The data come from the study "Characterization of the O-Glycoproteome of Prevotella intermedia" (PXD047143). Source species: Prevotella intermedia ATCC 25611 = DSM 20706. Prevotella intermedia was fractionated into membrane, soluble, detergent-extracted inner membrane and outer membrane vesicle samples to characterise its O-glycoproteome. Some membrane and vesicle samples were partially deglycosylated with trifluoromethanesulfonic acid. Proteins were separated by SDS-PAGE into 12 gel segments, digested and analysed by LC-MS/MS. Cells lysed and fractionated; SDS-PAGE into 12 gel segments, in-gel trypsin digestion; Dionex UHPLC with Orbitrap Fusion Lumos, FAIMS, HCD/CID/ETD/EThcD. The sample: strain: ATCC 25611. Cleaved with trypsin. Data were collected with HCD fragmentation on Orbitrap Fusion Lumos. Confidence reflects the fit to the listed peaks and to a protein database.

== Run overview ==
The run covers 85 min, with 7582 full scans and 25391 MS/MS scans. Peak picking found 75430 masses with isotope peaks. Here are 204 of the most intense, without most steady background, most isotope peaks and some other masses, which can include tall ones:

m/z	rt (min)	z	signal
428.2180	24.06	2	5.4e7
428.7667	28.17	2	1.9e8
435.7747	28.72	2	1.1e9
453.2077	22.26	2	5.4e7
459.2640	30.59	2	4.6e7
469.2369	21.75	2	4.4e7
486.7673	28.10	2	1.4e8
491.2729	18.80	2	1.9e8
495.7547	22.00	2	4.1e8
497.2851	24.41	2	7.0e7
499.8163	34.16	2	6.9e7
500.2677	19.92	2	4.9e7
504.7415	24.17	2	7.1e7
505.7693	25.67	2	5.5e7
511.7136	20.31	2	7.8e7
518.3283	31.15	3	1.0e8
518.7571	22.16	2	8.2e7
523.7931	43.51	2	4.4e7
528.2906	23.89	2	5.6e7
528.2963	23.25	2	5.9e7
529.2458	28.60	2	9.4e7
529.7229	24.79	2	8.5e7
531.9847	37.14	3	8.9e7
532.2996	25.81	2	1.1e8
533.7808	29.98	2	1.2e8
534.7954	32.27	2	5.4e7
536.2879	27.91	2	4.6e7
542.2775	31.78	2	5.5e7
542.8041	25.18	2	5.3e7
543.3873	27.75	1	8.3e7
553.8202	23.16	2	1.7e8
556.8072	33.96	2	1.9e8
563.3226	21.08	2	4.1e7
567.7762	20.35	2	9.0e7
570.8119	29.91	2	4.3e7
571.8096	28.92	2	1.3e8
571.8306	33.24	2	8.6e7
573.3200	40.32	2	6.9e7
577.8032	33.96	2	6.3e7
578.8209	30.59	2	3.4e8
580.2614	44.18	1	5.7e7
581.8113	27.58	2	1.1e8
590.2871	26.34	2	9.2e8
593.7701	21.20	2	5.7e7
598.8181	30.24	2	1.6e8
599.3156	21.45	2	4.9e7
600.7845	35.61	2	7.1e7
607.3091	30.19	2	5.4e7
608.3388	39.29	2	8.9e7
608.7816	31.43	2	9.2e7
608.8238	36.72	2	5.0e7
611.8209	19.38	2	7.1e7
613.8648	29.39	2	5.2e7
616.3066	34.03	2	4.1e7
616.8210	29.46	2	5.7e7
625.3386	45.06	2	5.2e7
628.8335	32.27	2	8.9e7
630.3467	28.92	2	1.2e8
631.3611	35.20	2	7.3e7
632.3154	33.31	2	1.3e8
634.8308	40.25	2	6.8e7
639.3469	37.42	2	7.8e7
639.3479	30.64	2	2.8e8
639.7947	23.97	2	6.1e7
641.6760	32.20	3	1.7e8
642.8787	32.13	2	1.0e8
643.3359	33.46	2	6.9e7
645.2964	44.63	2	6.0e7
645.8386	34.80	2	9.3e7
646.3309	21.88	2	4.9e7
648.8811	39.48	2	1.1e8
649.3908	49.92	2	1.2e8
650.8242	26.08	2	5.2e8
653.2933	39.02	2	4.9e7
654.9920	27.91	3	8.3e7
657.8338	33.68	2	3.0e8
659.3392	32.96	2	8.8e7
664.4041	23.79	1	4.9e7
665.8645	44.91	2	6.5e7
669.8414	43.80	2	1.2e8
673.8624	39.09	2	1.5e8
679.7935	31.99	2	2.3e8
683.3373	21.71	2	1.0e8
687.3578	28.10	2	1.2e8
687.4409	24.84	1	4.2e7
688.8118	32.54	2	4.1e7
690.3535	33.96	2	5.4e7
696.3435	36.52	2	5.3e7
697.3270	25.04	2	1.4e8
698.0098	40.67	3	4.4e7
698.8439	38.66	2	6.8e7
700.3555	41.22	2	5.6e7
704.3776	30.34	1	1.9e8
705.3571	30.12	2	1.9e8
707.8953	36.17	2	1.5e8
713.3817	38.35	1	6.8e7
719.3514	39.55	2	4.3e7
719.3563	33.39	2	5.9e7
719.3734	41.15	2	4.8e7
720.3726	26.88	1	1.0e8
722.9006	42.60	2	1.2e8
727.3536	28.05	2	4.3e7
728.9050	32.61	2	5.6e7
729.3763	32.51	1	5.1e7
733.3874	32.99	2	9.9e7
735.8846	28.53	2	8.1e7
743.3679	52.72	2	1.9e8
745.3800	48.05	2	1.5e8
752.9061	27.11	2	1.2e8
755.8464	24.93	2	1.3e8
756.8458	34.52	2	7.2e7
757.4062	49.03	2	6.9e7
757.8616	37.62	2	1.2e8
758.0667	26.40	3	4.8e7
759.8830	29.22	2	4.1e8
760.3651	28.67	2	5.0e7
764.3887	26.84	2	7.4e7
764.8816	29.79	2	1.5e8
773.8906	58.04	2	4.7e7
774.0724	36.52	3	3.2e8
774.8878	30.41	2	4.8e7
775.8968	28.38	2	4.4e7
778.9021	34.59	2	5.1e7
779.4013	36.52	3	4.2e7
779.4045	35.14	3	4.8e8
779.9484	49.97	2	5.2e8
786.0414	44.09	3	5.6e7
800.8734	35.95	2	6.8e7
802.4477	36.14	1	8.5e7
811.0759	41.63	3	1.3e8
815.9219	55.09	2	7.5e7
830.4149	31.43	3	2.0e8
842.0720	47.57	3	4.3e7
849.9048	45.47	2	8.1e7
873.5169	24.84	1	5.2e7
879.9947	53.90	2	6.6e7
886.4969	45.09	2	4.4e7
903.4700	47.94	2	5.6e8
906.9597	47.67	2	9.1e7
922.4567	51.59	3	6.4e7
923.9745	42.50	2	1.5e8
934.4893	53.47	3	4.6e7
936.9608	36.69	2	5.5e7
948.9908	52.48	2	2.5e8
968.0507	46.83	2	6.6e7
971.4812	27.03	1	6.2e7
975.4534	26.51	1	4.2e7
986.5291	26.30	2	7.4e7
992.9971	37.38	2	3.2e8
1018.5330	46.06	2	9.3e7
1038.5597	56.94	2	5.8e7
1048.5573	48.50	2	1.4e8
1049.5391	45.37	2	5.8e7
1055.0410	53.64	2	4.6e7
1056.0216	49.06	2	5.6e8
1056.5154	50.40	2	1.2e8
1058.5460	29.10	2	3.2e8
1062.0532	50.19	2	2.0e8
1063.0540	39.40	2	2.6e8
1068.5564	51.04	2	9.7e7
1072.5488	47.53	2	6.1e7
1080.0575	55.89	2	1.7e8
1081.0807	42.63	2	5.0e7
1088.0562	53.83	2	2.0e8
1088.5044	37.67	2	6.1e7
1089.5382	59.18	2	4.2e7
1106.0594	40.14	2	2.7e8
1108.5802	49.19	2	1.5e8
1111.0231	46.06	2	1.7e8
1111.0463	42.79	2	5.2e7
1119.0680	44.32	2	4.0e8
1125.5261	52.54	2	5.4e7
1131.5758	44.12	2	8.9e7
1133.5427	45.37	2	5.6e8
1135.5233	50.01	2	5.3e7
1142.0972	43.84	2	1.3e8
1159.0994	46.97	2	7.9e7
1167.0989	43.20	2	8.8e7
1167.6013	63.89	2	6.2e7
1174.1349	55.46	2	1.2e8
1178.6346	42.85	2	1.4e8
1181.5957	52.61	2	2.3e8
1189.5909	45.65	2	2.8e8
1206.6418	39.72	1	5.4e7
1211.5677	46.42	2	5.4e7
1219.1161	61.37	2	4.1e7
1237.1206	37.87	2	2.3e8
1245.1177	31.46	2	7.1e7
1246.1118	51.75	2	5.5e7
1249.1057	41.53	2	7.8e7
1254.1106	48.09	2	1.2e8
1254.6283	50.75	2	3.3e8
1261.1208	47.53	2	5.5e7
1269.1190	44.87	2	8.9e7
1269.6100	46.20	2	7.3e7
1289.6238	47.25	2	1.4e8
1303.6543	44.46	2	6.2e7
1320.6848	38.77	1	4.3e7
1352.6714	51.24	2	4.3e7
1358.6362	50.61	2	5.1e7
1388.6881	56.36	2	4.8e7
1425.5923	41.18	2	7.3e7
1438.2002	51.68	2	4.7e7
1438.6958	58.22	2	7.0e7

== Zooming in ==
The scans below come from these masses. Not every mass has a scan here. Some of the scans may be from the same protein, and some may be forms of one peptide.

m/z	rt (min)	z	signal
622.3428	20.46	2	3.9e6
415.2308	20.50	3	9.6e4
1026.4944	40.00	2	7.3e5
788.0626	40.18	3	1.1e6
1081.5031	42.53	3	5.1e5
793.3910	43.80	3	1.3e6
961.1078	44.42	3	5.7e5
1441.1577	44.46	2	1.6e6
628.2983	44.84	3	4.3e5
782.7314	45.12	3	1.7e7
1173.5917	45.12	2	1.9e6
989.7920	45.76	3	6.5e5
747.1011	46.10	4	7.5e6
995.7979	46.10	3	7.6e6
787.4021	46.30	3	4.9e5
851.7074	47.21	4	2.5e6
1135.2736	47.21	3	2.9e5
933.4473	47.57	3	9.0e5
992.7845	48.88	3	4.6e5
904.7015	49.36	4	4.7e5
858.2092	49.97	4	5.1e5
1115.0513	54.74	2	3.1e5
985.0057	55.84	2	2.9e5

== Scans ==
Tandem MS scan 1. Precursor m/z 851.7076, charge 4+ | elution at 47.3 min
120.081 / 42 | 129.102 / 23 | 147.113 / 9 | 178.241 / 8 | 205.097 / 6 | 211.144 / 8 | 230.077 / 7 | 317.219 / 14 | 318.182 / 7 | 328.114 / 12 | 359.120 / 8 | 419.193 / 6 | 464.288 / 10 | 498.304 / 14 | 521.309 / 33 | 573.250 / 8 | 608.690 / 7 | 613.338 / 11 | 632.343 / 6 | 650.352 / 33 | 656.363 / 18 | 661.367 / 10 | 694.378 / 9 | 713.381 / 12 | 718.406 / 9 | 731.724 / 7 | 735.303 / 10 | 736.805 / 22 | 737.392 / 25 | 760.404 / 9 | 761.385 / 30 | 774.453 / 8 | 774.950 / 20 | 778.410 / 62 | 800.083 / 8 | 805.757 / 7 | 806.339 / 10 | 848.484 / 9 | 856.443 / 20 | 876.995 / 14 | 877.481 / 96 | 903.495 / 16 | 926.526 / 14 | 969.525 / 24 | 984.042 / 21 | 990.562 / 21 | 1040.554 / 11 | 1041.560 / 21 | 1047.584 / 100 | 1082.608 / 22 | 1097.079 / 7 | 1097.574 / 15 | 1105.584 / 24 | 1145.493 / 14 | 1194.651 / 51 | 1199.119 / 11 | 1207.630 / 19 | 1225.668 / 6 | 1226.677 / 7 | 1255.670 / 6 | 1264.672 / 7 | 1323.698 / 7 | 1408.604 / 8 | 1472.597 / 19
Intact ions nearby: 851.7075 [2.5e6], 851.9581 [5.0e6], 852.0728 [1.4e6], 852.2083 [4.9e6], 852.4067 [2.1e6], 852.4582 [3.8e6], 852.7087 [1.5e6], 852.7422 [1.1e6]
Annotated peaks: 147.11 (y1), 317.22 (y3), 464.29 (y4), 521.31 (y5), 650.35 (y6), 778.41 (y7), 877.48 (y8), 990.56 (y9), 1047.58 (y10), 1194.65 (y11), 1323.70 (y12), 498.30 (b5), 661.37 (b6), 774.45 (b7), 903.50 (b8), 1040.55 (b9), 1097.57 (b10), 1225.67 (b11), 613.34 (b11^2), 718.41 (b13^2), 774.95 (b14^2), 848.48 (b15^2), 877.00 (b16^2), 926.53 (b17^2), 984.04 (b18^2), 656.36 (b18^3), 694.38 (b19^3), 1105.58 (b20^2), 737.39 (b20^3), 1207.63 (b22^2), 129.10 (y1-H2O), 632.34 (y6-H2O), 760.40 (y7-H2O), 761.39 (y7-NH3), 1097.08 (b20-NH3^2), 1199.12 (b22-NH3^2), 205.10 (int FG), 211.14 (int PL), 230.08 (int DN), 318.18 (int IFG), 359.12 (int DNE), 419.19 (int FGVD), 120.08 (immonium F), 1226.68 (b11 isotope)
Peptide: KANAIYLEHGKPLIFGVDNEFGLVQEGFGLK, near certain
From: 2-oxoacid:ferredoxin oxidoreductase subunit beta (CTI16_08245, A0A1P8JJ10)

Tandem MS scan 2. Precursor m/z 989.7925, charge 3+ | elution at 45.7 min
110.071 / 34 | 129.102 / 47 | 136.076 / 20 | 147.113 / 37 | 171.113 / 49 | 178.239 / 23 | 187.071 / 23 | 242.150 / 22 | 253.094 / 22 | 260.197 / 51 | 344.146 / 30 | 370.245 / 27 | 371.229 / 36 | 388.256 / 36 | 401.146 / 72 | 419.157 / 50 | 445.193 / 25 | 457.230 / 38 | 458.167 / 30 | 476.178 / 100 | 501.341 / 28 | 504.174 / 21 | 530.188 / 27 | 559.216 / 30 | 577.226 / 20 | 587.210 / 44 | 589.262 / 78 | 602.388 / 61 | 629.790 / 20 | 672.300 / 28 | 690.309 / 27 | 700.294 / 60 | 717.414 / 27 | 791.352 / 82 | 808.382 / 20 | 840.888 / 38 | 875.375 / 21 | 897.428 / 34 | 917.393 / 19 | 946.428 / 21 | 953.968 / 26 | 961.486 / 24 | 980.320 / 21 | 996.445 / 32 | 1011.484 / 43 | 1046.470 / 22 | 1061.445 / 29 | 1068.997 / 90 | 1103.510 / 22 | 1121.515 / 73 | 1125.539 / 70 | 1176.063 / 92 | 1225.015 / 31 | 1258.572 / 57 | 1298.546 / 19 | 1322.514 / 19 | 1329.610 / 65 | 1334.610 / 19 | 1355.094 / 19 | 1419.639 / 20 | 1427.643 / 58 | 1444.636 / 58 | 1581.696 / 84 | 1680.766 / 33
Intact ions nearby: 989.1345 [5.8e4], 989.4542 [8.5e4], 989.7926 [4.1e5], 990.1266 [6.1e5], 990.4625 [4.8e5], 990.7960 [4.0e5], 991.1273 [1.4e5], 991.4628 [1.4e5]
Annotated peaks: 147.11 (y1), 260.20 (y2), 388.26 (y3), 501.34 (y4), 602.39 (y5), 717.41 (y6), 961.49 (y8), 1121.52 (y9), 1258.57 (y10), 629.79 (y10^2), 1329.61 (y11), 1444.64 (y12), 1581.70 (y13), 791.35 (y13^2), 1680.77 (y14), 840.89 (y14^2), 897.43 (y15^2), 953.97 (y16^2), 1011.48 (y17^2), 1069.00 (y18^2), 1125.54 (y19^2), 1176.06 (y20^2), 1334.61 (y23^2), 1427.64 (y25^2), 171.11 (b2), 1061.45 (b10), 129.10 (y1-H2O), 370.25 (y3-H2O), 371.23 (y3-NH3), 1103.51 (y9-H2O), 700.29 (b7-H2O), 1225.02 (b22-H2O^2), 187.07 (int GE), 242.15 (int LQ), 253.09 (int HD), 344.15 (int IDD), 419.16 (int D[Dehydrated]GYT), 445.19 (int TIDD), 457.23 (int IDDI), 110.07 (immonium H), 136.08 (immonium Y)
Peptide: IGED[Dehydrated]GYTIDDILVHDAHC[Carbamidomethyl]EDDTLQLK, likely
From: 2-oxoacid:ferredoxin oxidoreductase subunit beta (CTI16_08245, A0A1P8JJ10), if the peptide is right

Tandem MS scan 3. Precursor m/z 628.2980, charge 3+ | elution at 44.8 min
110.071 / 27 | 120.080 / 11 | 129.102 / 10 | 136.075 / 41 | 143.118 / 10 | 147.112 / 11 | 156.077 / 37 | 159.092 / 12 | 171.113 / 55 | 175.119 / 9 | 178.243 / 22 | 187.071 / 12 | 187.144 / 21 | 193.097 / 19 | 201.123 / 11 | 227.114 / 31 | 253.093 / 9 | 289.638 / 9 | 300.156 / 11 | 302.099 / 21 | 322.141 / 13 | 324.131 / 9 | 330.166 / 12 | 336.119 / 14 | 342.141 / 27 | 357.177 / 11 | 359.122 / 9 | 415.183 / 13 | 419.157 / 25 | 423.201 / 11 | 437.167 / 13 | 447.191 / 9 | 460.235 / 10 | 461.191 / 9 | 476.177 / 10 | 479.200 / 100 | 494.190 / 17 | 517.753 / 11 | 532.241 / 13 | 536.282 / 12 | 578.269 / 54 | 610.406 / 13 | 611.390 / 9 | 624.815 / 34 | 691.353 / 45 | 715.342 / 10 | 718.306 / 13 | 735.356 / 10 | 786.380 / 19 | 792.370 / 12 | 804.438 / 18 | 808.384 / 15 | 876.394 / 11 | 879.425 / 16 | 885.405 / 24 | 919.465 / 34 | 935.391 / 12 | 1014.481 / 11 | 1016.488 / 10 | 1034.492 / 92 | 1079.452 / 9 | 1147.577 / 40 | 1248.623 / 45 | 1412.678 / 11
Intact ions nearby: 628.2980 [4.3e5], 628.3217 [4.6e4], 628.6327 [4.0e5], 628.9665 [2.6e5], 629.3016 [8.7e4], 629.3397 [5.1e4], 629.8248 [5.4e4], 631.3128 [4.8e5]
Annotated peaks: 156.08 (y1), 227.11 (y2), 342.14 (y3), 479.20 (y4), 578.27 (y5), 289.64 (y5^2), 691.35 (y6), 804.44 (y7), 919.47 (y8), 460.24 (y8^2), 1034.49 (y9), 517.75 (y9^2), 1147.58 (y10), 1248.62 (y11), 624.82 (y11^2), 792.37 (y14^2), 885.41 (y16^2), 171.11 (b2), 300.16 (b3), 415.18 (b4), 1079.45 (b10), 324.13 (y3-H2O), 461.19 (y4-H2O), 1016.49 (y9-H2O), 876.39 (y16-H2O^2), 718.31 (b7-H2O), 143.12 (a2), 187.07 (int GE), 253.09 (int HD), 302.10 (int GED), 322.14 (int GYT), 330.17 (int TID), 336.12 (int DGY), 359.12 (int GEDG), 423.20 (int VHDA), 437.17 (int DGYT), 110.07 (immonium H), 136.08 (immonium Y)
Peptide: IGEDGYTIDDILVHDAH, near certain
From: 2-oxoacid:ferredoxin oxidoreductase subunit beta (CTI16_08245, A0A1P8JJ10)

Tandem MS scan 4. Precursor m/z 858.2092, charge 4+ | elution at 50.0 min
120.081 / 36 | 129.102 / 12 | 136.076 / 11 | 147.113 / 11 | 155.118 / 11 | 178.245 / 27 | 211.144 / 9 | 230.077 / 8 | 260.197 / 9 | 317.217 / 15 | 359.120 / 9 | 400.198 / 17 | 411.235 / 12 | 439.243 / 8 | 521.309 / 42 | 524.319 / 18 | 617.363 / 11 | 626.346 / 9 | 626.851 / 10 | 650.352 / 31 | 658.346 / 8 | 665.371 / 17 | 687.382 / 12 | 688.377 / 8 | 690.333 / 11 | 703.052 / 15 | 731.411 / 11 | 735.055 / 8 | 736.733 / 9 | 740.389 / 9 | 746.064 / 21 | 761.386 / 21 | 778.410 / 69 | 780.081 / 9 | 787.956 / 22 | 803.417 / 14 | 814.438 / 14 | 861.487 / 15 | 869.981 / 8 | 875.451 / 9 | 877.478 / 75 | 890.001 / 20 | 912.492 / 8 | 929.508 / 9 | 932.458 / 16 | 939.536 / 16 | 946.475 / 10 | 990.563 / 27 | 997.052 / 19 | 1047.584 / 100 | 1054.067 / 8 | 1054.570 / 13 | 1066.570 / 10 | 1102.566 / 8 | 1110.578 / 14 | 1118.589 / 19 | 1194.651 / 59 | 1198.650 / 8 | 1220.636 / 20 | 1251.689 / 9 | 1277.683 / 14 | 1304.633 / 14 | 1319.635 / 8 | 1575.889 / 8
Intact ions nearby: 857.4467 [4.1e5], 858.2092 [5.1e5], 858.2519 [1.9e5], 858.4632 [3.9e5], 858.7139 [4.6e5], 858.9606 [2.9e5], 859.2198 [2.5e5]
Against scan 1, this peptide measures about 26.01 Da heavier. Recurring here: that scan's y3, y5, y6, y7, y8, y9, y10 and y11. Moved by the same mass: that scan's b5 to 524.32, b6 to 687.38, b8 to 929.51, b9 to 1066.57, b11 to 1251.69.
Annotated peaks: 147.11 (y1), 260.20 (y2), 317.22 (y3), 521.31 (y5), 650.35 (y6), 778.41 (y7), 877.48 (y8), 439.24 (y8^2), 990.56 (y9), 1047.58 (y10), 1194.65 (y11), 155.12 (b1), 411.24 (b4), 524.32 (b5), 687.38 (b6), 929.51 (b8), 1066.57 (b9), 1251.69 (b11), 626.35 (b11^2), 731.41 (b13^2), 787.96 (b14^2), 861.49 (b15^2), 890.00 (b16^2), 939.54 (b17^2), 997.05 (b18^2), 1054.07 (b19^2), 703.05 (b19^3), 1118.59 (b20^2), 746.06 (b20^3), 1220.64 (b22^2), 129.10 (y1-H2O), 761.39 (y7-NH3), 211.14 (int PL), 230.08 (int DN), 359.12 (int DNE), 120.08 (immonium F), 136.08 (immonium Y), 626.85 (b11^2 isotope), 1054.57 (b19^2 isotope)
Peptide: [Delta:H(2)C(2)]-KANAIYLEHGKPLIFGVDNEFGLVQEGFGLK, likely
From: 2-oxoacid:ferredoxin oxidoreductase subunit beta (CTI16_08245, A0A1P8JJ10), if the peptide is right

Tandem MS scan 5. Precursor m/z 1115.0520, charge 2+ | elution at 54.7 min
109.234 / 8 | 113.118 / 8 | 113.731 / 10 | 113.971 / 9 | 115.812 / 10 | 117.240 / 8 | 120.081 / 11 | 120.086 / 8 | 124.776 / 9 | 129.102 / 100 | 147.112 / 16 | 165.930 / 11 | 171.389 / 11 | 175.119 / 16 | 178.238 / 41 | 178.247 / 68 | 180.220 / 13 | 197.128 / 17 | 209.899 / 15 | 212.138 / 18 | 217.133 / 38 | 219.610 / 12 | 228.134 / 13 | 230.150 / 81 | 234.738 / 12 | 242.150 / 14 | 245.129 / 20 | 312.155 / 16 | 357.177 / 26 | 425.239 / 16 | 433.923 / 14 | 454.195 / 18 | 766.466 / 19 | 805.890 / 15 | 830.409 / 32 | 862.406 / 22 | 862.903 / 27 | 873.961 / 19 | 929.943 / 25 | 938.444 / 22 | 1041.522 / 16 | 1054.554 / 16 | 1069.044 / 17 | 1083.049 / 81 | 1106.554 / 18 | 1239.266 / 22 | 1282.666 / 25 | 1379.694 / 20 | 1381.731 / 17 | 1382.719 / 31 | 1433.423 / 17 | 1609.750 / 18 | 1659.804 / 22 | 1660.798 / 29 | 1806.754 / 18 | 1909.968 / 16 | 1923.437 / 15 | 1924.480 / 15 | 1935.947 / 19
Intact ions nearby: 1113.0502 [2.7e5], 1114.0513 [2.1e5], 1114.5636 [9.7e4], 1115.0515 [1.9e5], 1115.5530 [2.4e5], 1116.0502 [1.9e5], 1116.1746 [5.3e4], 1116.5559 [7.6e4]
Annotated peaks: no assignments
Peptide: no reliable match

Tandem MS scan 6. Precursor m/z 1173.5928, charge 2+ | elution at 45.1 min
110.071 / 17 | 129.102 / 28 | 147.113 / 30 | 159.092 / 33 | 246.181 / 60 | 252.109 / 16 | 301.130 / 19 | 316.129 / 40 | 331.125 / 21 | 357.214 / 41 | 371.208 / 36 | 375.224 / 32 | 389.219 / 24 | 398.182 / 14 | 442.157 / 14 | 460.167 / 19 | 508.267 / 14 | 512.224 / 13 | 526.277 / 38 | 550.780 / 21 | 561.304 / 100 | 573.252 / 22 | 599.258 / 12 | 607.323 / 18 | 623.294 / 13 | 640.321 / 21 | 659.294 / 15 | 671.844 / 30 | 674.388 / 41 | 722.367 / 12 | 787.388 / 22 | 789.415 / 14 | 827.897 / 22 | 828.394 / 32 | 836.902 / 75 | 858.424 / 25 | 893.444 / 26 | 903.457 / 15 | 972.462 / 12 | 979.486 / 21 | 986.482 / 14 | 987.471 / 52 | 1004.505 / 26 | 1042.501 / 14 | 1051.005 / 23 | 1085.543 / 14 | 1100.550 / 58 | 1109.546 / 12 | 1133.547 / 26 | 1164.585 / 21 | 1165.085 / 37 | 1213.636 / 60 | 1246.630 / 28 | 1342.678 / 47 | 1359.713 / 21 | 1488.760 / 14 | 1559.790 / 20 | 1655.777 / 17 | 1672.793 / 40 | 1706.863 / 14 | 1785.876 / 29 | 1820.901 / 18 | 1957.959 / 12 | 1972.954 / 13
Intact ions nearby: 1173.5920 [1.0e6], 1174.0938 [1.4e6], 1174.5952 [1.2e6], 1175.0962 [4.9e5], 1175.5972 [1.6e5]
Annotated peaks: 147.11 (y1), 246.18 (y2), 375.22 (y3), 561.30 (y4), 674.39 (y5), 789.42 (y6), 903.46 (y7), 1004.51 (y8), 1133.55 (y9), 1246.63 (y10), 1359.71 (y11), 1488.76 (y12), 1559.79 (y13), 1706.86 (y14), 1820.90 (y15), 1957.96 (y16), 979.49 (y16^2), 1109.55 (y18^2), 389.22 (b3), 526.28 (b4), 640.32 (b5), 787.39 (b6), 858.42 (b7), 987.47 (b8), 1100.55 (b9), 550.78 (b9^2), 1213.64 (b10), 607.32 (b10^2), 1342.68 (b11), 671.84 (b11^2), 722.37 (b12^2), 1672.79 (b14), 836.90 (b14^2), 1785.88 (b15), 893.44 (b15^2), 986.48 (b16^2), 1051.01 (b17^2), 129.10 (y1-H2O), 357.21 (y3-H2O), 371.21 (b3-H2O), 508.27 (b4-H2O), 623.29 (b5-NH3), 1655.78 (b14-NH3), 827.90 (b14-H2O^2), 828.39 (b14-NH3^2), 1042.50 (b17-NH3^2), 1164.59 (parent-H2O^2), 1165.09 (parent-NH3^2), 252.11 (int HN), 301.13 (int YH), 316.13 (int WE), 331.13 (int TND), 398.18 (int PYH), 460.17 (int ETND), 512.22 (int PYHN), 659.29 (int PYHNF), 110.07 (immonium H), 159.09 (immonium W)
Peptide: KPYHNFAELLETNDIWEVK, near certain
From: 2-oxoacid:ferredoxin oxidoreductase subunit beta (CTI16_08245, A0A1P8JJ10)

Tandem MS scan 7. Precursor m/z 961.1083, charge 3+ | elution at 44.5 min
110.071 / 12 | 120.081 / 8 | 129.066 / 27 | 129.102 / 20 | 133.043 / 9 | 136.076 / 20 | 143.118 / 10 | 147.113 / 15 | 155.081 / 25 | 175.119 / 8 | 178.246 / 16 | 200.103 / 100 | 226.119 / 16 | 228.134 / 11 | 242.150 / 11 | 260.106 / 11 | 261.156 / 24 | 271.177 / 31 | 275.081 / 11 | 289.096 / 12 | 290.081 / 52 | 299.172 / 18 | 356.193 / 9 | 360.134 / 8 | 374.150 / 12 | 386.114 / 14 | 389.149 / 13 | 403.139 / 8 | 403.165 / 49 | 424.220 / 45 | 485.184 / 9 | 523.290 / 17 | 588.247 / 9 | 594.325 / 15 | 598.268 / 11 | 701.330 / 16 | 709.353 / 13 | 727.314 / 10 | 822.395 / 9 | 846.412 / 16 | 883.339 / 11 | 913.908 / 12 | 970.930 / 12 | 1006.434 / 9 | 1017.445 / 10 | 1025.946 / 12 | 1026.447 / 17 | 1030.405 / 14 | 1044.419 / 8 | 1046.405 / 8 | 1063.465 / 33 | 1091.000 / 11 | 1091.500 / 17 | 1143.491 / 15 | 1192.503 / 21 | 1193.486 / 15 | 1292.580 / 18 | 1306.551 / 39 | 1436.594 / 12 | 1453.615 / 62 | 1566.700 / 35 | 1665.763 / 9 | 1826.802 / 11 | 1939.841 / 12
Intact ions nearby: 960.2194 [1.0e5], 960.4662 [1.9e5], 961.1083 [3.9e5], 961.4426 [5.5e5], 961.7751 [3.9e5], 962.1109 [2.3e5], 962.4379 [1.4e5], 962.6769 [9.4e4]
Annotated peaks: 147.11 (y1), 261.16 (y2), 424.22 (y3), 523.29 (y4), 594.33 (y5), 709.35 (y6), 846.41 (y7), 1006.43 (y8), 1063.47 (y9), 1192.50 (y10), 1306.55 (y11), 1453.62 (y12), 727.31 (y12^2), 1566.70 (y13), 1665.76 (y14), 1939.84 (y16), 1091.00 (y18^2), 129.07 (b2), 200.10 (b3), 299.17 (b4), 588.25 (b6), 701.33 (b7), 129.10 (y1-H2O), 1436.59 (y12-NH3), 1025.95 (y17-NH3^2), 271.18 (a4), 242.15 (int LQ), 260.11 (int VC[Carbamidomethyl]), 275.08 (int NC[Carbamidomethyl]), 290.08 (int C[Carbamidomethyl]E), 356.19 (int LQN), 374.15 (int NC[Carbamidomethyl]V), 389.15 (int VC[Carbamidomethyl]E), 403.14 (int QNC[Carbamidomethyl]), 403.17 (int C[Carbamidomethyl]EI), 110.07 (immonium H), 120.08 (immonium F), 133.04 (immonium C(cam)), 136.08 (immonium Y), 1026.45 (y17-NH3^2 isotope), 1091.50 (y18^2 isotope)
Peptide: GAAVC[Carbamidomethyl]EILQNC[Carbamidomethyl]VIFNEGC[Carbamidomethyl]HDAVYNK, near certain
From: 2-oxoacid:ferredoxin oxidoreductase subunit beta (CTI16_08245, A0A1P8JJ10)

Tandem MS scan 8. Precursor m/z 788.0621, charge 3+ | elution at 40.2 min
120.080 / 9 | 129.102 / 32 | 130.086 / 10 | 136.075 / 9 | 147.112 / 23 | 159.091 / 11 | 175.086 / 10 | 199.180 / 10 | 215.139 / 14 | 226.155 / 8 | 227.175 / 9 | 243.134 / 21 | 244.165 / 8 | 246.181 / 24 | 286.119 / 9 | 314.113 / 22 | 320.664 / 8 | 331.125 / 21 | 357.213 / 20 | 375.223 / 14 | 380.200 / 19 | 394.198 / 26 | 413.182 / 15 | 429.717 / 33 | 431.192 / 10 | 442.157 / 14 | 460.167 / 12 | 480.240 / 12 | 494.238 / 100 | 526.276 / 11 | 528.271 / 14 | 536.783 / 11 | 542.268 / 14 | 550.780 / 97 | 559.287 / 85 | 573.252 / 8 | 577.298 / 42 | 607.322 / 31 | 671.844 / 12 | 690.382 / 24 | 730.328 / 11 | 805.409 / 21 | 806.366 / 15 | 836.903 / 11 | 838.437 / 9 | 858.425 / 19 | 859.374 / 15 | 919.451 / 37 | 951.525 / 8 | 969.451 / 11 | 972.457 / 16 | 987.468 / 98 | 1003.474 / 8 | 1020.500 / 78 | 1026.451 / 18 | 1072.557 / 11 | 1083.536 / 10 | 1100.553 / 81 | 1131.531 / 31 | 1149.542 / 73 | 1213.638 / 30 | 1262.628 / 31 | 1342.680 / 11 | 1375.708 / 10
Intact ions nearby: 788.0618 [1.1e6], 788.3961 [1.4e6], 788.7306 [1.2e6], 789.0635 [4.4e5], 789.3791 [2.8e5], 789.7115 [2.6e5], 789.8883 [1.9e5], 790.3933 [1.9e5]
Relative to scan 6, the neutral mass is about 15.99 Da heavier. Shared peaks include scan 6's b10, b10^2, b11, b11^2, b14^2, y1, y2 and y3. Shifted by that mass: that scan's y4 to 577.30, y5 to 690.38, y6 to 805.41, y7 to 919.45, y8 to 1020.50.
Annotated peaks: 147.11 (y1), 246.18 (y2), 375.22 (y3), 577.30 (y4), 690.38 (y5), 805.41 (y6), 919.45 (y7), 1020.50 (y8), 1149.54 (y9), 1262.63 (y10), 1375.71 (y11), 226.16 (b2), 526.28 (b4), 320.66 (b5^2), 394.20 (b6^2), 858.43 (b7), 429.72 (b7^2), 987.47 (b8), 494.24 (b8^2), 1100.55 (b9), 550.78 (b9^2), 1213.64 (b10), 607.32 (b10^2), 1342.68 (b11), 671.84 (b11^2), 836.90 (b14^2), 129.10 (y1-H2O), 130.09 (y1-NH3), 357.21 (y3-H2O), 559.29 (y4-H2O), 1003.47 (y8-NH3), 1131.53 (y9-H2O), 969.45 (b8-H2O), 542.27 (b9-NH3^2), 1072.56 (a9), 199.18 (int LL-CO), 215.14 (int EL-CO), 227.18 (int LL), 243.13 (int EL), 331.13 (int TND), 431.19 (int DIW[Oxidation]), 460.17 (int ETND), 730.33 (int PYHNFA), 120.08 (immonium F), 136.08 (immonium Y), 159.09 (immonium W)
Peptide: KPYHNFAELLETNDIW[Oxidation]EVK, very likely
From: 2-oxoacid:ferredoxin oxidoreductase subunit beta (CTI16_08245, A0A1P8JJ10)

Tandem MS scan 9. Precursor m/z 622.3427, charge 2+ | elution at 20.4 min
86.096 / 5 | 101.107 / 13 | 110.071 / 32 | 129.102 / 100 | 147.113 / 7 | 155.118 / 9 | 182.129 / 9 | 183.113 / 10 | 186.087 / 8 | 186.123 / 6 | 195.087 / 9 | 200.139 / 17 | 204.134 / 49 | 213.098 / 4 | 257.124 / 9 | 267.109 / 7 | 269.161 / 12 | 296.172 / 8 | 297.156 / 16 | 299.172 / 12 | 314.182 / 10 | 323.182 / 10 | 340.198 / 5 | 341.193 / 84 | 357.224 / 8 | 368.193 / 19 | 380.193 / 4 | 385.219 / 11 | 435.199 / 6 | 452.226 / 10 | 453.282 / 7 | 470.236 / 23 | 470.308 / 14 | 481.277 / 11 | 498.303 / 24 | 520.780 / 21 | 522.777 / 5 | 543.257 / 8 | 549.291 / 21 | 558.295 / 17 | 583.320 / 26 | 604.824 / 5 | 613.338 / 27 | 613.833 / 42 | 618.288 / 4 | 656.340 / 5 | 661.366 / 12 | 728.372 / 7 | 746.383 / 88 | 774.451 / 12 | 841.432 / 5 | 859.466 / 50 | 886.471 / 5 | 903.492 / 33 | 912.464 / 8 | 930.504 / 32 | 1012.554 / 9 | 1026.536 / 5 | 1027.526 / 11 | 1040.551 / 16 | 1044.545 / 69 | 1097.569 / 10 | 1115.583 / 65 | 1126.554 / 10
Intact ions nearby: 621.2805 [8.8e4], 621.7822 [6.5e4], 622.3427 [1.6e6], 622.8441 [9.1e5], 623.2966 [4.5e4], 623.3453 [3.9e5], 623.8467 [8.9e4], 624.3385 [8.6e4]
Compared with scan 1, the neutral mass is about 2160.13 Da lighter. Shared peaks include that scan's b5, b6, b7, b8, b9, b10 and y1.
Annotated peaks: 147.11 (y1), 204.13 (y2), 341.19 (y3), 470.24 (y4), 583.32 (y5), 746.38 (y6), 859.47 (y7), 930.50 (y8), 1044.55 (y9), 522.78 (y9^2), 1115.58 (y10), 558.30 (y10^2), 200.14 (b2), 314.18 (b3), 385.22 (b4), 498.30 (b5), 661.37 (b6), 774.45 (b7), 903.49 (b8), 1040.55 (b9), 520.78 (b9^2), 1097.57 (b10), 549.29 (b10^2), 129.10 (y1-H2O), 186.12 (y2-H2O), 323.18 (y3-H2O), 452.23 (y4-H2O), 728.37 (y6-H2O), 1026.54 (y9-H2O), 1027.53 (y9-NH3), 182.13 (b2-H2O), 183.11 (b2-NH3), 296.17 (b3-H2O), 297.16 (b3-NH3), 368.19 (b4-NH3), 481.28 (b5-NH3), 886.47 (b8-NH3), 101.11 (a1), 357.22 (a4), 470.31 (a5), 1012.55 (a9), 613.34 (parent-H2O^2), 613.83 (parent-NH3^2), 186.09 (int AN), 195.09 (int HG), 257.12 (int ANA), 267.11 (int EH), 299.17 (int NAI), 380.19 (int LEH), 543.26 (int YLEH), 86.10 (immonium L/I), 110.07 (immonium H)
Peptide: KANAIYLEHGK, near certain
From: 2-oxoacid:ferredoxin oxidoreductase subunit beta (CTI16_08245, A0A1P8JJ10)

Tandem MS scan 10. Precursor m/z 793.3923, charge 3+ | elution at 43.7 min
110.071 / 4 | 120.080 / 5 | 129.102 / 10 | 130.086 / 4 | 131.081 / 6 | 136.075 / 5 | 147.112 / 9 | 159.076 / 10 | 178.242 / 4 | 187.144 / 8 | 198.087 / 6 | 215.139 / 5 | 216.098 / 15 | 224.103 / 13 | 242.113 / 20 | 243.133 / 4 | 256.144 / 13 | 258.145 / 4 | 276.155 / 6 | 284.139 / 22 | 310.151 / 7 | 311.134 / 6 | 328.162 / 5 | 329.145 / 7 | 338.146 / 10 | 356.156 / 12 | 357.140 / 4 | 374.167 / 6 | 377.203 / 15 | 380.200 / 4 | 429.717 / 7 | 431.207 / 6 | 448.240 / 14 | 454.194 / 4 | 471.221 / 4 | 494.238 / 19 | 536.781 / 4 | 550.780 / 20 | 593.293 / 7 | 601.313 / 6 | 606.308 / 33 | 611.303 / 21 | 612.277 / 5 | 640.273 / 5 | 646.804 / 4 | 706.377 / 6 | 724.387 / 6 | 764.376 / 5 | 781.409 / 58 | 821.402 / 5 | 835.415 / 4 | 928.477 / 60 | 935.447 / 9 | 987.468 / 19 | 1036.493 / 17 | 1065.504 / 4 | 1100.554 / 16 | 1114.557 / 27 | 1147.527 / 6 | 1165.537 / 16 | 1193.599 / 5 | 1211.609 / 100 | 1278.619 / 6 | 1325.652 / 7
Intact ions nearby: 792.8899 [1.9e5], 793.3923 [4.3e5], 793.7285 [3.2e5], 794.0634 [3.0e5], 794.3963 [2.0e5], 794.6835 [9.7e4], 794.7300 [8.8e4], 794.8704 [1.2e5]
Relative to scan 6, this peptide measures about 31.98 Da heavier. The peaks in common include that scan's b8, b9, b9^2 and y1. Shifted by that mass: scan 6's y4 to 593.29, y5 to 706.38, y6 to 821.40, y7 to 935.45, y8 to 1036.49.
Annotated peaks: 147.11 (y1), 593.29 (y4), 706.38 (y5), 821.40 (y6), 935.45 (y7), 1036.49 (y8), 1165.54 (y9), 1278.62 (y10), 429.72 (b7^2), 987.47 (b8), 494.24 (b8^2), 1100.55 (b9), 550.78 (b9^2), 129.10 (y1-H2O), 130.09 (y1-NH3), 1147.53 (y9-H2O), 1325.65 (b11-NH3), 110.07 (immonium H), 120.08 (immonium F), 136.08 (immonium Y)
Peptide: KPYHNFAELLETNDIW[Dioxidation]EVK, very likely
From: 2-oxoacid:ferredoxin oxidoreductase subunit beta (CTI16_08245, A0A1P8JJ10)

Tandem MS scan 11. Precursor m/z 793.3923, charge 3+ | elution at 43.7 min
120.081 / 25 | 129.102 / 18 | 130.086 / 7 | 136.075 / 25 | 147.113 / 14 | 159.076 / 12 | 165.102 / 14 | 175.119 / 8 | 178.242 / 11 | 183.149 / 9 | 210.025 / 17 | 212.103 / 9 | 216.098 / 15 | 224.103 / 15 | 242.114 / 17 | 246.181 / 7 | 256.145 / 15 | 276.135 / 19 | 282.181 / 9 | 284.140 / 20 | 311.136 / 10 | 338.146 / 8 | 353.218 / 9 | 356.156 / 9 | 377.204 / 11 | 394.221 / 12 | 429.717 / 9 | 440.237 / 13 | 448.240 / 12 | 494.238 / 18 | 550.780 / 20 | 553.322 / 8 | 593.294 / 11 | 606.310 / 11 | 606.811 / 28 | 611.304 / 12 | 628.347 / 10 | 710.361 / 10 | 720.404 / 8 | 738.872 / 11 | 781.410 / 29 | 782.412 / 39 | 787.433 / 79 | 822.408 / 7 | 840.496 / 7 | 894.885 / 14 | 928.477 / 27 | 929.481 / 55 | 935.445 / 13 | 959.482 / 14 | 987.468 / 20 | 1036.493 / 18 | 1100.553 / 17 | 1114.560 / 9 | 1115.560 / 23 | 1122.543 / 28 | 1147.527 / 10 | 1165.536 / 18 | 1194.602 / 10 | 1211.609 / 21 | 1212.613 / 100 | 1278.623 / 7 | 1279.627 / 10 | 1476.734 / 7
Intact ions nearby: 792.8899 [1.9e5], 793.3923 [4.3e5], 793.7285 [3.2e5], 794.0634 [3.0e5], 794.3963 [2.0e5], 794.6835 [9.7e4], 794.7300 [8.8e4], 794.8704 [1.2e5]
Same precursor as scan 10 and at about the same time. Shared peaks include scan 10's b9, b9^2, y1, y4, y7, y8, y9 and y10.
Annotated peaks: 147.11 (y1), 246.18 (y2), 593.29 (y4), 935.45 (y7), 1036.49 (y8), 1165.54 (y9), 1278.62 (y10), 429.72 (b7^2), 987.47 (b8), 494.24 (b8^2), 1100.55 (b9), 550.78 (b9^2), 129.10 (y1-H2O), 130.09 (y1-NH3), 1147.53 (y9-H2O), 120.08 (immonium F), 136.08 (immonium Y), 1279.63 (y10 isotope)
Peptide: KPYHNFAELLETNDIW[Dioxidation]EVK, very likely
From: 2-oxoacid:ferredoxin oxidoreductase subunit beta (CTI16_08245, A0A1P8JJ10)

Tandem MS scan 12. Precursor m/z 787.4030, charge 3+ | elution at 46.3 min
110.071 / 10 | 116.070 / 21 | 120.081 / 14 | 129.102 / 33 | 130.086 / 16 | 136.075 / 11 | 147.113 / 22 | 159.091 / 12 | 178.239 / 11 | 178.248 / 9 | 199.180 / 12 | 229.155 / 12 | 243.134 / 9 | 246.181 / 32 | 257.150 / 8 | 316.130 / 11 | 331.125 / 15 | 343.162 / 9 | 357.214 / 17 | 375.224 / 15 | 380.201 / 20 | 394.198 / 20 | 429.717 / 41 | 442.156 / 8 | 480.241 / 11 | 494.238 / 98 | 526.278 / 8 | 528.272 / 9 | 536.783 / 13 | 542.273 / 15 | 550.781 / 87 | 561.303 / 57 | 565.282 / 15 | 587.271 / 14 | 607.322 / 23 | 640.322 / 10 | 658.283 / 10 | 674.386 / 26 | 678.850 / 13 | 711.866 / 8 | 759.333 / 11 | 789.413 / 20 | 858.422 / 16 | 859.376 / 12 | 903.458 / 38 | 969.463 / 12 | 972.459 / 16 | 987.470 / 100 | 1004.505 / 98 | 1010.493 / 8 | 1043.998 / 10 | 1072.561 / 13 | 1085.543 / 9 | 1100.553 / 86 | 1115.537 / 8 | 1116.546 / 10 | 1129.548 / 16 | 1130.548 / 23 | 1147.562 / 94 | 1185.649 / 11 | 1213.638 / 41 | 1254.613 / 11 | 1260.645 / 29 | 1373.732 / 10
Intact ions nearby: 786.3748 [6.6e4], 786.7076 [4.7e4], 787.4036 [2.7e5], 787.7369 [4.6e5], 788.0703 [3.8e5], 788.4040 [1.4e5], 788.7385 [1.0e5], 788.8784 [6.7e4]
Relative to scan 6, this peptide measures about 14.02 Da heavier. Shared peaks include that scan's y1, y2, y3, y4, y5, y6, y7 and y8. Moved by the same mass, divided by the ion's charge: scan 6's b11^2 to 678.85, y9 to 1147.56, y10 to 1260.65, y11 to 1373.73, y18^2 to 1116.55.
Annotated peaks: 147.11 (y1), 246.18 (y2), 375.22 (y3), 561.30 (y4), 674.39 (y5), 789.41 (y6), 903.46 (y7), 1004.51 (y8), 1147.56 (y9), 1260.65 (y10), 1373.73 (y11), 1116.55 (y18^2), 526.28 (b4), 640.32 (b5), 394.20 (b6^2), 858.42 (b7), 429.72 (b7^2), 987.47 (b8), 494.24 (b8^2), 1100.55 (b9), 550.78 (b9^2), 1213.64 (b10), 607.32 (b10^2), 678.85 (b11^2), 129.10 (y1-H2O), 130.09 (y1-NH3), 229.16 (y2-NH3), 357.21 (y3-H2O), 1129.55 (y9-H2O), 565.28 (y9-H2O^2), 969.46 (b8-H2O), 1072.56 (a9), 1185.65 (a10), 243.13 (int EL), 257.15 (int LE[Methyl]), 316.13 (int WE), 331.13 (int TND), 343.16 (int NDI), 110.07 (immonium H), 120.08 (immonium F), 136.08 (immonium Y), 159.09 (immonium W), 1130.55 (y9-H2O isotope)
Peptide: KPYHNFAELLE[Methyl]TNDIWEVK, very likely
From: 2-oxoacid:ferredoxin oxidoreductase subunit beta (CTI16_08245, A0A1P8JJ10)

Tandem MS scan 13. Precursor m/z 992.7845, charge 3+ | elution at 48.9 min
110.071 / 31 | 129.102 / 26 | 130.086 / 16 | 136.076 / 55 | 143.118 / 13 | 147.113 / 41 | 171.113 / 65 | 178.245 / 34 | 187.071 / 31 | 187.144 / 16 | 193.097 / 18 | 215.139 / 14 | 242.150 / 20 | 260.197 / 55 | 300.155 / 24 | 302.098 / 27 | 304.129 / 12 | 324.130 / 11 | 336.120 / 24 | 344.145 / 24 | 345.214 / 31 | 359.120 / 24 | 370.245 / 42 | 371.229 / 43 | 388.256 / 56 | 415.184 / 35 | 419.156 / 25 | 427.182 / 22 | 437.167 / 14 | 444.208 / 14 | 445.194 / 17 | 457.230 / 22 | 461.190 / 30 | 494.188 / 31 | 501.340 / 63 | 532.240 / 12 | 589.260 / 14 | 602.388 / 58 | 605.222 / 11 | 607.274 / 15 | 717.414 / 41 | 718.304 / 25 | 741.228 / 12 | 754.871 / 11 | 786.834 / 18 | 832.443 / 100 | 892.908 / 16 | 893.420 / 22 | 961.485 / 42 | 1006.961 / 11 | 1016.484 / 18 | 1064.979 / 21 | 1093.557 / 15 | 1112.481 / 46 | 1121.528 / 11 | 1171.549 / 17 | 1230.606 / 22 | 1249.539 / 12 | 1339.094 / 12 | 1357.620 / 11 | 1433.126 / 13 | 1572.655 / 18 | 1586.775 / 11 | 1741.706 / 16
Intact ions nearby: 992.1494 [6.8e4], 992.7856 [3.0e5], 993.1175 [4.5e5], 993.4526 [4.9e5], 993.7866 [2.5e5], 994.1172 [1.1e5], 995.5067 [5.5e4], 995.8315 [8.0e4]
Compared with scan 3, this peptide measures about 1093.46 Da heavier. Shared peaks include scan 3's b2, b3 and b4. Shifted by that mass, divided by the ion's charge: scan 3's y1 to 1249.54 (y10 here), y4 to 1572.66 (y13 here), y8^2 to 1006.96 (y17^2 here), y11^2 to 1171.55 (y20^2 here), y14^2 to 1339.09 (y23^2 here).
Annotated peaks: 147.11 (y1), 260.20 (y2), 388.26 (y3), 501.34 (y4), 602.39 (y5), 717.41 (y6), 832.44 (y7), 961.49 (y8), 1112.48 (y9), 1249.54 (y10), 718.30 (y12^2), 1572.66 (y13), 786.83 (y13^2), 892.91 (y15^2), 1006.96 (y17^2), 1171.55 (y20^2), 1339.09 (y23^2), 171.11 (b2), 300.16 (b3), 415.18 (b4), 129.10 (y1-H2O), 130.09 (y1-NH3), 370.25 (y3-H2O), 371.23 (y3-NH3), 143.12 (a2), 187.07 (int GE), 187.14 (int TI-CO), 215.14 (int TI), 242.15 (int LQ), 302.10 (int GED), 324.13 (int HDA), 336.12 (int DGY), 344.15 (int IDD), 359.12 (int GEDG), 437.17 (int DGYT), 445.19 (int TIDD), 457.23 (int IDDI), 461.19 (int HDAH), 110.07 (immonium H), 136.08 (immonium Y)
Peptide: IGEDGYTIDDILVHDAHC[Trioxidation]EDDTLQLK, very likely
From: 2-oxoacid:ferredoxin oxidoreductase subunit beta (CTI16_08245, A0A1P8JJ10)

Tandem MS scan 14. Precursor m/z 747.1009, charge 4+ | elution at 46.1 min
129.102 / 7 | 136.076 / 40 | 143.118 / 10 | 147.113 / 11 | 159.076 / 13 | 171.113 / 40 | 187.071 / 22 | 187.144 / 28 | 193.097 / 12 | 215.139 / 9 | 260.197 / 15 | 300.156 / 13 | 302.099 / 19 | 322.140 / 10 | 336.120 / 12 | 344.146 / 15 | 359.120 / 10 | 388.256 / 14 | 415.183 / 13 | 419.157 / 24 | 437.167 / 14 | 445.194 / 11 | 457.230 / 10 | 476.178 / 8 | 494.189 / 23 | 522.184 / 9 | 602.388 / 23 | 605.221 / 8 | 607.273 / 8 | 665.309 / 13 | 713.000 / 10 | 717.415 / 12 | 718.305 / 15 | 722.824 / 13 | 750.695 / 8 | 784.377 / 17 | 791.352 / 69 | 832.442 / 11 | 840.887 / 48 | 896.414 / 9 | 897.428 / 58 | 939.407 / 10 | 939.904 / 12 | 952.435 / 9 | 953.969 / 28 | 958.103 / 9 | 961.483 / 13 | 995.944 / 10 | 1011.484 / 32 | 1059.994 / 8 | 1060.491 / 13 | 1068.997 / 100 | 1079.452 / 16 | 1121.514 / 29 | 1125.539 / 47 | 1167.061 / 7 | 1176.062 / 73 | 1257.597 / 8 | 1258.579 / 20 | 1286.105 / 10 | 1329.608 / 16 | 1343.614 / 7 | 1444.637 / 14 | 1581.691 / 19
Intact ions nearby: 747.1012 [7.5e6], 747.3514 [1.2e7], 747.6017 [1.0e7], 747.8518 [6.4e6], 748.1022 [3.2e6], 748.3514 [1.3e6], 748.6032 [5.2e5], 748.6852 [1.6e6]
Relative to scan 13, the neutral mass is about 9.04 Da heavier. Recurring here: scan 13's b4, y1, y2, y3, y5, y6, y7 and y8. Moved by the same mass, divided by the ion's charge: that scan's y9 to 1121.51, y10 to 1258.58, y12^2 to 722.82, y13 to 1581.69, y13^2 to 791.35.
Annotated peaks: 147.11 (y1), 260.20 (y2), 388.26 (y3), 602.39 (y5), 717.42 (y6), 832.44 (y7), 961.48 (y8), 1121.51 (y9), 1258.58 (y10), 1329.61 (y11), 665.31 (y11^2), 1444.64 (y12), 722.82 (y12^2), 1581.69 (y13), 791.35 (y13^2), 840.89 (y14^2), 897.43 (y15^2), 953.97 (y16^2), 1011.48 (y17^2), 1069.00 (y18^2), 713.00 (y18^3), 1125.54 (y19^2), 750.70 (y19^3), 1176.06 (y20^2), 784.38 (y20^3), 1257.60 (y21^2), 1286.11 (y22^2), 1343.61 (y23^2), 958.10 (y25^3), 171.11 (b2), 300.16 (b3), 415.18 (b4), 1079.45 (b10), 129.10 (y1-H2O), 1059.99 (y18-H2O^2), 1060.49 (y18-NH3^2), 1167.06 (y20-H2O^2), 718.31 (b7-H2O), 143.12 (a2), 159.08 (int GE-CO), 187.07 (int GE), 187.14 (int TI-CO), 215.14 (int TI), 302.10 (int GED), 322.14 (int GYT), 336.12 (int DGY), 344.15 (int IDD), 359.12 (int GEDG), 437.17 (int DGYT), 445.19 (int TIDD), 457.23 (int IDDI), 136.08 (immonium Y)
Peptide: IGEDGYTIDDILVHDAHC[Carbamidomethyl]EDDTLQLK, near certain
From: 2-oxoacid:ferredoxin oxidoreductase subunit beta (CTI16_08245, A0A1P8JJ10)

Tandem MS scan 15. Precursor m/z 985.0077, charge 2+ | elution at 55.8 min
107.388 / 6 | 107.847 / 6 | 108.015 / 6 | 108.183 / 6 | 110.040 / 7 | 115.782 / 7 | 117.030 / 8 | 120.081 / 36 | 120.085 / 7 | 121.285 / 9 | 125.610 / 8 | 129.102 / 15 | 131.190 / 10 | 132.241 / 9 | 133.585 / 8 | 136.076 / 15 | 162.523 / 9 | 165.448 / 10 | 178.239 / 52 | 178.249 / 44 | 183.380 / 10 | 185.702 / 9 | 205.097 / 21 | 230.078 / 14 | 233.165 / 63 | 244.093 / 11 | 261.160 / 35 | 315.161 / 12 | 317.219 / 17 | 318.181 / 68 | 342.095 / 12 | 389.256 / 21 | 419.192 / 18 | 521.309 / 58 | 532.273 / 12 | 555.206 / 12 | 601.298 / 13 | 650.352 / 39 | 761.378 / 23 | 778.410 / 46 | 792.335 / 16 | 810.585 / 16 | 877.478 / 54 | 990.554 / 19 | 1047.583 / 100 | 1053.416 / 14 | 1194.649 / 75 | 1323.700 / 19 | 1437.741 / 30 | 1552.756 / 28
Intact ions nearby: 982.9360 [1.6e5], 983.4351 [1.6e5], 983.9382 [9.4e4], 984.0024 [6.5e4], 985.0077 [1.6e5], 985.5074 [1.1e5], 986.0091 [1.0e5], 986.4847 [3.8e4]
Against scan 1, this peptide measures about 1434.80 Da lighter. Recurring here: that scan's y5, y6, y7, y8, y9, y10, y11 and y12.
Annotated peaks: 317.22 (y3), 521.31 (y5), 650.35 (y6), 778.41 (y7), 877.48 (y8), 990.55 (y9), 1047.58 (y10), 1194.65 (y11), 1323.70 (y12), 1437.74 (y13), 1552.76 (y14), 261.16 (b2), 318.18 (b3), 532.27 (b5), 129.10 (y1-H2O), 761.38 (y7-NH3), 233.17 (a2), 205.10 (int FG), 230.08 (int DN), 244.09 (int NE), 419.19 (int FGVD), 120.08 (immonium F)
Peptide: IFGVDNEFGLVQEGFGLK, near certain
From: 2-oxoacid:ferredoxin oxidoreductase subunit beta (CTI16_08245, A0A1P8JJ10)

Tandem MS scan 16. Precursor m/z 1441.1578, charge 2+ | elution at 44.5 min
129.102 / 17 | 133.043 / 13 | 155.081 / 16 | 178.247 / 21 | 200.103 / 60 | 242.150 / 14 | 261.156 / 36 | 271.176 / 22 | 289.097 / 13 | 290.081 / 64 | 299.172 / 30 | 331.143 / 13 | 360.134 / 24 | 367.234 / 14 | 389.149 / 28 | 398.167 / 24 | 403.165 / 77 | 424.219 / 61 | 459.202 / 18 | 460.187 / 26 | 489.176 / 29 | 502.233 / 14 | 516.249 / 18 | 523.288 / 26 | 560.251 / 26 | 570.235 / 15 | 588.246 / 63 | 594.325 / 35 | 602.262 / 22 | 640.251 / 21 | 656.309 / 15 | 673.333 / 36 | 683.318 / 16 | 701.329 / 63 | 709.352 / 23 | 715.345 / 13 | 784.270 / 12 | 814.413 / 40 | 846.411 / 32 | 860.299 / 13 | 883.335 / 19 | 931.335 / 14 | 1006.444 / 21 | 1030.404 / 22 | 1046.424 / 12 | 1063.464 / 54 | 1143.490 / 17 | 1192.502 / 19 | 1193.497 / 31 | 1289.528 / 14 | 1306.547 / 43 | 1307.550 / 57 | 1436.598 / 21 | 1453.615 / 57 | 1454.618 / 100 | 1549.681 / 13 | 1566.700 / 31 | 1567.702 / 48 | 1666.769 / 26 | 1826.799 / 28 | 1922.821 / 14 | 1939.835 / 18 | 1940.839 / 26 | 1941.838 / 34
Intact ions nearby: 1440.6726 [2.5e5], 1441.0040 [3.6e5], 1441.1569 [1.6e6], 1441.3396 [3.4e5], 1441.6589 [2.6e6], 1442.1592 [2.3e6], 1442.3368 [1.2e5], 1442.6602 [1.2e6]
The same neutral mass as scan 7, at another charge and at about the same time. Shared peaks include scan 7's y7, y8, y9, y10, y11, y12, y13 and y16.
Annotated peaks: 261.16 (y2), 424.22 (y3), 523.29 (y4), 594.33 (y5), 709.35 (y6), 846.41 (y7), 1006.44 (y8), 1063.46 (y9), 1192.50 (y10), 1306.55 (y11), 1453.62 (y12), 1566.70 (y13), 1939.84 (y16), 200.10 (b3), 299.17 (b4), 459.20 (b5), 588.25 (b6), 701.33 (b7), 814.41 (b8), 129.10 (y1-H2O), 1289.53 (y11-NH3), 1436.60 (y12-NH3), 1549.68 (y13-NH3), 1922.82 (y16-NH3), 570.24 (b6-H2O), 683.32 (b7-H2O), 271.18 (a4), 560.25 (a6), 673.33 (a7), 242.15 (int LQ), 290.08 (int C[Carbamidomethyl]E), 331.14 (int AVC[Carbamidomethyl]), 389.15 (int VC[Carbamidomethyl]E), 403.17 (int C[Carbamidomethyl]EI), 460.19 (int AVC[Carbamidomethyl]E), 502.23 (int VC[Carbamidomethyl]EI), 516.25 (int C[Carbamidomethyl]EIL), 133.04 (immonium C(cam)), 1307.55 (y11 isotope), 1454.62 (y12 isotope), 1567.70 (y13 isotope), 1940.84 (y16 isotope), 1941.84 (y16 2nd isotope)
Peptide: GAAVC[Carbamidomethyl]EILQNC[Carbamidomethyl]VIFNEGC[Carbamidomethyl]HDAVYNK, near certain
From: 2-oxoacid:ferredoxin oxidoreductase subunit beta (CTI16_08245, A0A1P8JJ10)

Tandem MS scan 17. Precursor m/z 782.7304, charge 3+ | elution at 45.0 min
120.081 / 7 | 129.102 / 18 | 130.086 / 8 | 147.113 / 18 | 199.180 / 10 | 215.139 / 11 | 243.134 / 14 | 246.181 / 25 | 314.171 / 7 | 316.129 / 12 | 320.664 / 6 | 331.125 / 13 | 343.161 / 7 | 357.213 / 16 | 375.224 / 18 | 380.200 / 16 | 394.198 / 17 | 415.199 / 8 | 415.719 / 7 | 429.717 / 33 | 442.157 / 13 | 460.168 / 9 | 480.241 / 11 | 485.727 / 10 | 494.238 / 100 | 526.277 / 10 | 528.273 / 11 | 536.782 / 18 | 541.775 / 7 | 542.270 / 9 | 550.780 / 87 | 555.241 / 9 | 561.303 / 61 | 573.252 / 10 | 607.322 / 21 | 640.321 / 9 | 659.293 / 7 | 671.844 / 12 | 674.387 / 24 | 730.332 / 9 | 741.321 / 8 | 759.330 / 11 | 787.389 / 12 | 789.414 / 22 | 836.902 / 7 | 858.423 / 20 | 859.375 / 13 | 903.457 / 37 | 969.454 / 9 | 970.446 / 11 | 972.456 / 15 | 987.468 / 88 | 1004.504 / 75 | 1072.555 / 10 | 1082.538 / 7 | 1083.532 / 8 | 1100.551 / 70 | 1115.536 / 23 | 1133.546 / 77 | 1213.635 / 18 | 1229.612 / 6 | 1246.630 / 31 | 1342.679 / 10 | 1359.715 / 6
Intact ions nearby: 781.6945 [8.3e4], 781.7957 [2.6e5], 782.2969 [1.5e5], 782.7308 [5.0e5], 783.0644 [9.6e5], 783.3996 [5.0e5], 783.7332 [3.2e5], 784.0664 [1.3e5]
The same neutral mass as scan 6, in a different charge state and at about the same time. Shared peaks include that scan's y4, y5, y6, y7, y8, y9, y10 and y11.
Annotated peaks: 147.11 (y1), 246.18 (y2), 375.22 (y3), 561.30 (y4), 674.39 (y5), 789.41 (y6), 903.46 (y7), 1004.50 (y8), 1133.55 (y9), 1246.63 (y10), 1359.72 (y11), 526.28 (b4), 640.32 (b5), 320.66 (b5^2), 787.39 (b6), 394.20 (b6^2), 858.42 (b7), 429.72 (b7^2), 987.47 (b8), 494.24 (b8^2), 1100.55 (b9), 550.78 (b9^2), 1213.64 (b10), 607.32 (b10^2), 1342.68 (b11), 671.84 (b11^2), 836.90 (b14^2), 129.10 (y1-H2O), 130.09 (y1-NH3), 357.21 (y3-H2O), 1115.54 (y9-H2O), 1229.61 (y10-NH3), 969.45 (b8-H2O), 970.45 (b8-NH3), 485.73 (b8-NH3^2), 1082.54 (b9-H2O), 1083.53 (b9-NH3), 541.78 (b9-H2O^2), 542.27 (b9-NH3^2), 1072.56 (a9), 215.14 (int EL-CO), 243.13 (int EL), 314.17 (int AEL), 316.13 (int WE), 331.13 (int TND), 343.16 (int NDI), 415.20 (int DIW), 460.17 (int ETND), 659.29 (int PYHNF), 730.33 (int PYHNFA), 120.08 (immonium F)
Peptide: KPYHNFAELLETNDIWEVK, near certain
From: 2-oxoacid:ferredoxin oxidoreductase subunit beta (CTI16_08245, A0A1P8JJ10)

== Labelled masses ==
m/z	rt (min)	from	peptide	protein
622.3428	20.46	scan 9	KANAIYLEHGK	2-oxoacid:ferredoxin oxidoreductase subunit beta (A0A1P8JJ10)
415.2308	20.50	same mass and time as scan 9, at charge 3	KANAIYLEHGK	2-oxoacid:ferredoxin oxidoreductase subunit beta (A0A1P8JJ10)
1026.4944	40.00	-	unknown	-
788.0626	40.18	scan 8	KPYHNFAELLETNDIW[Oxidation]EVK	2-oxoacid:ferredoxin oxidoreductase subunit beta (A0A1P8JJ10)
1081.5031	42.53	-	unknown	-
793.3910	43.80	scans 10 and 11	KPYHNFAELLETNDIW[Dioxidation]EVK	2-oxoacid:ferredoxin oxidoreductase subunit beta (A0A1P8JJ10)
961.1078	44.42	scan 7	GAAVC[Carbamidomethyl]EILQNC[Carbamidomethyl]VIFNEGC[Carbamidomethyl]HDAVYNK	2-oxoacid:ferredoxin oxidoreductase subunit beta (A0A1P8JJ10)
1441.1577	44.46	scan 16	GAAVC[Carbamidomethyl]EILQNC[Carbamidomethyl]VIFNEGC[Carbamidomethyl]HDAVYNK	2-oxoacid:ferredoxin oxidoreductase subunit beta (A0A1P8JJ10)
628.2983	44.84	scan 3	IGEDGYTIDDILVHDAH	2-oxoacid:ferredoxin oxidoreductase subunit beta (A0A1P8JJ10)
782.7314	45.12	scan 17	KPYHNFAELLETNDIWEVK	2-oxoacid:ferredoxin oxidoreductase subunit beta (A0A1P8JJ10)
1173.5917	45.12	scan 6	KPYHNFAELLETNDIWEVK	2-oxoacid:ferredoxin oxidoreductase subunit beta (A0A1P8JJ10)
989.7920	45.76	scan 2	IGED[Dehydrated]GYTIDDILVHDAHC[Carbamidomethyl]EDDTLQLK (uncertain)	2-oxoacid:ferredoxin oxidoreductase subunit beta (A0A1P8JJ10), if the peptide is right
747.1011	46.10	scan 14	IGEDGYTIDDILVHDAHC[Carbamidomethyl]EDDTLQLK	2-oxoacid:ferredoxin oxidoreductase subunit beta (A0A1P8JJ10)
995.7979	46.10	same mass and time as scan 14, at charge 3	IGEDGYTIDDILVHDAHC[Carbamidomethyl]EDDTLQLK	2-oxoacid:ferredoxin oxidoreductase subunit beta (A0A1P8JJ10)
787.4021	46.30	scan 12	KPYHNFAELLE[Methyl]TNDIWEVK	2-oxoacid:ferredoxin oxidoreductase subunit beta (A0A1P8JJ10)
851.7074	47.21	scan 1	KANAIYLEHGKPLIFGVDNEFGLVQEGFGLK	2-oxoacid:ferredoxin oxidoreductase subunit beta (A0A1P8JJ10)
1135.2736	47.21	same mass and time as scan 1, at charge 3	KANAIYLEHGKPLIFGVDNEFGLVQEGFGLK	2-oxoacid:ferredoxin oxidoreductase subunit beta (A0A1P8JJ10)
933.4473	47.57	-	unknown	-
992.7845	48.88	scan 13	IGEDGYTIDDILVHDAHC[Trioxidation]EDDTLQLK	2-oxoacid:ferredoxin oxidoreductase subunit beta (A0A1P8JJ10)
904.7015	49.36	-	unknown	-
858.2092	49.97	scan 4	[Delta:H(2)C(2)]-KANAIYLEHGKPLIFGVDNEFGLVQEGFGLK (uncertain)	2-oxoacid:ferredoxin oxidoreductase subunit beta (A0A1P8JJ10), if the peptide is right
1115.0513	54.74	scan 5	unknown	-
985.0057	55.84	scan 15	IFGVDNEFGLVQEGFGLK	2-oxoacid:ferredoxin oxidoreductase subunit beta (A0A1P8JJ10)

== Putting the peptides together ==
- Scans 1, 3, 6, 7, 8, 9, 10, 11, 12, 13, 14, 15, 16 and 17: 7 peptides of 2-oxoacid:ferredoxin oxidoreductase subunit beta (CTI16_08245, A0A1P8JJ10). These scans cover residues 190-214, 218-248, 252-277 and 317-335 of its 335 residues. Scans 2 and 4 may belong here too.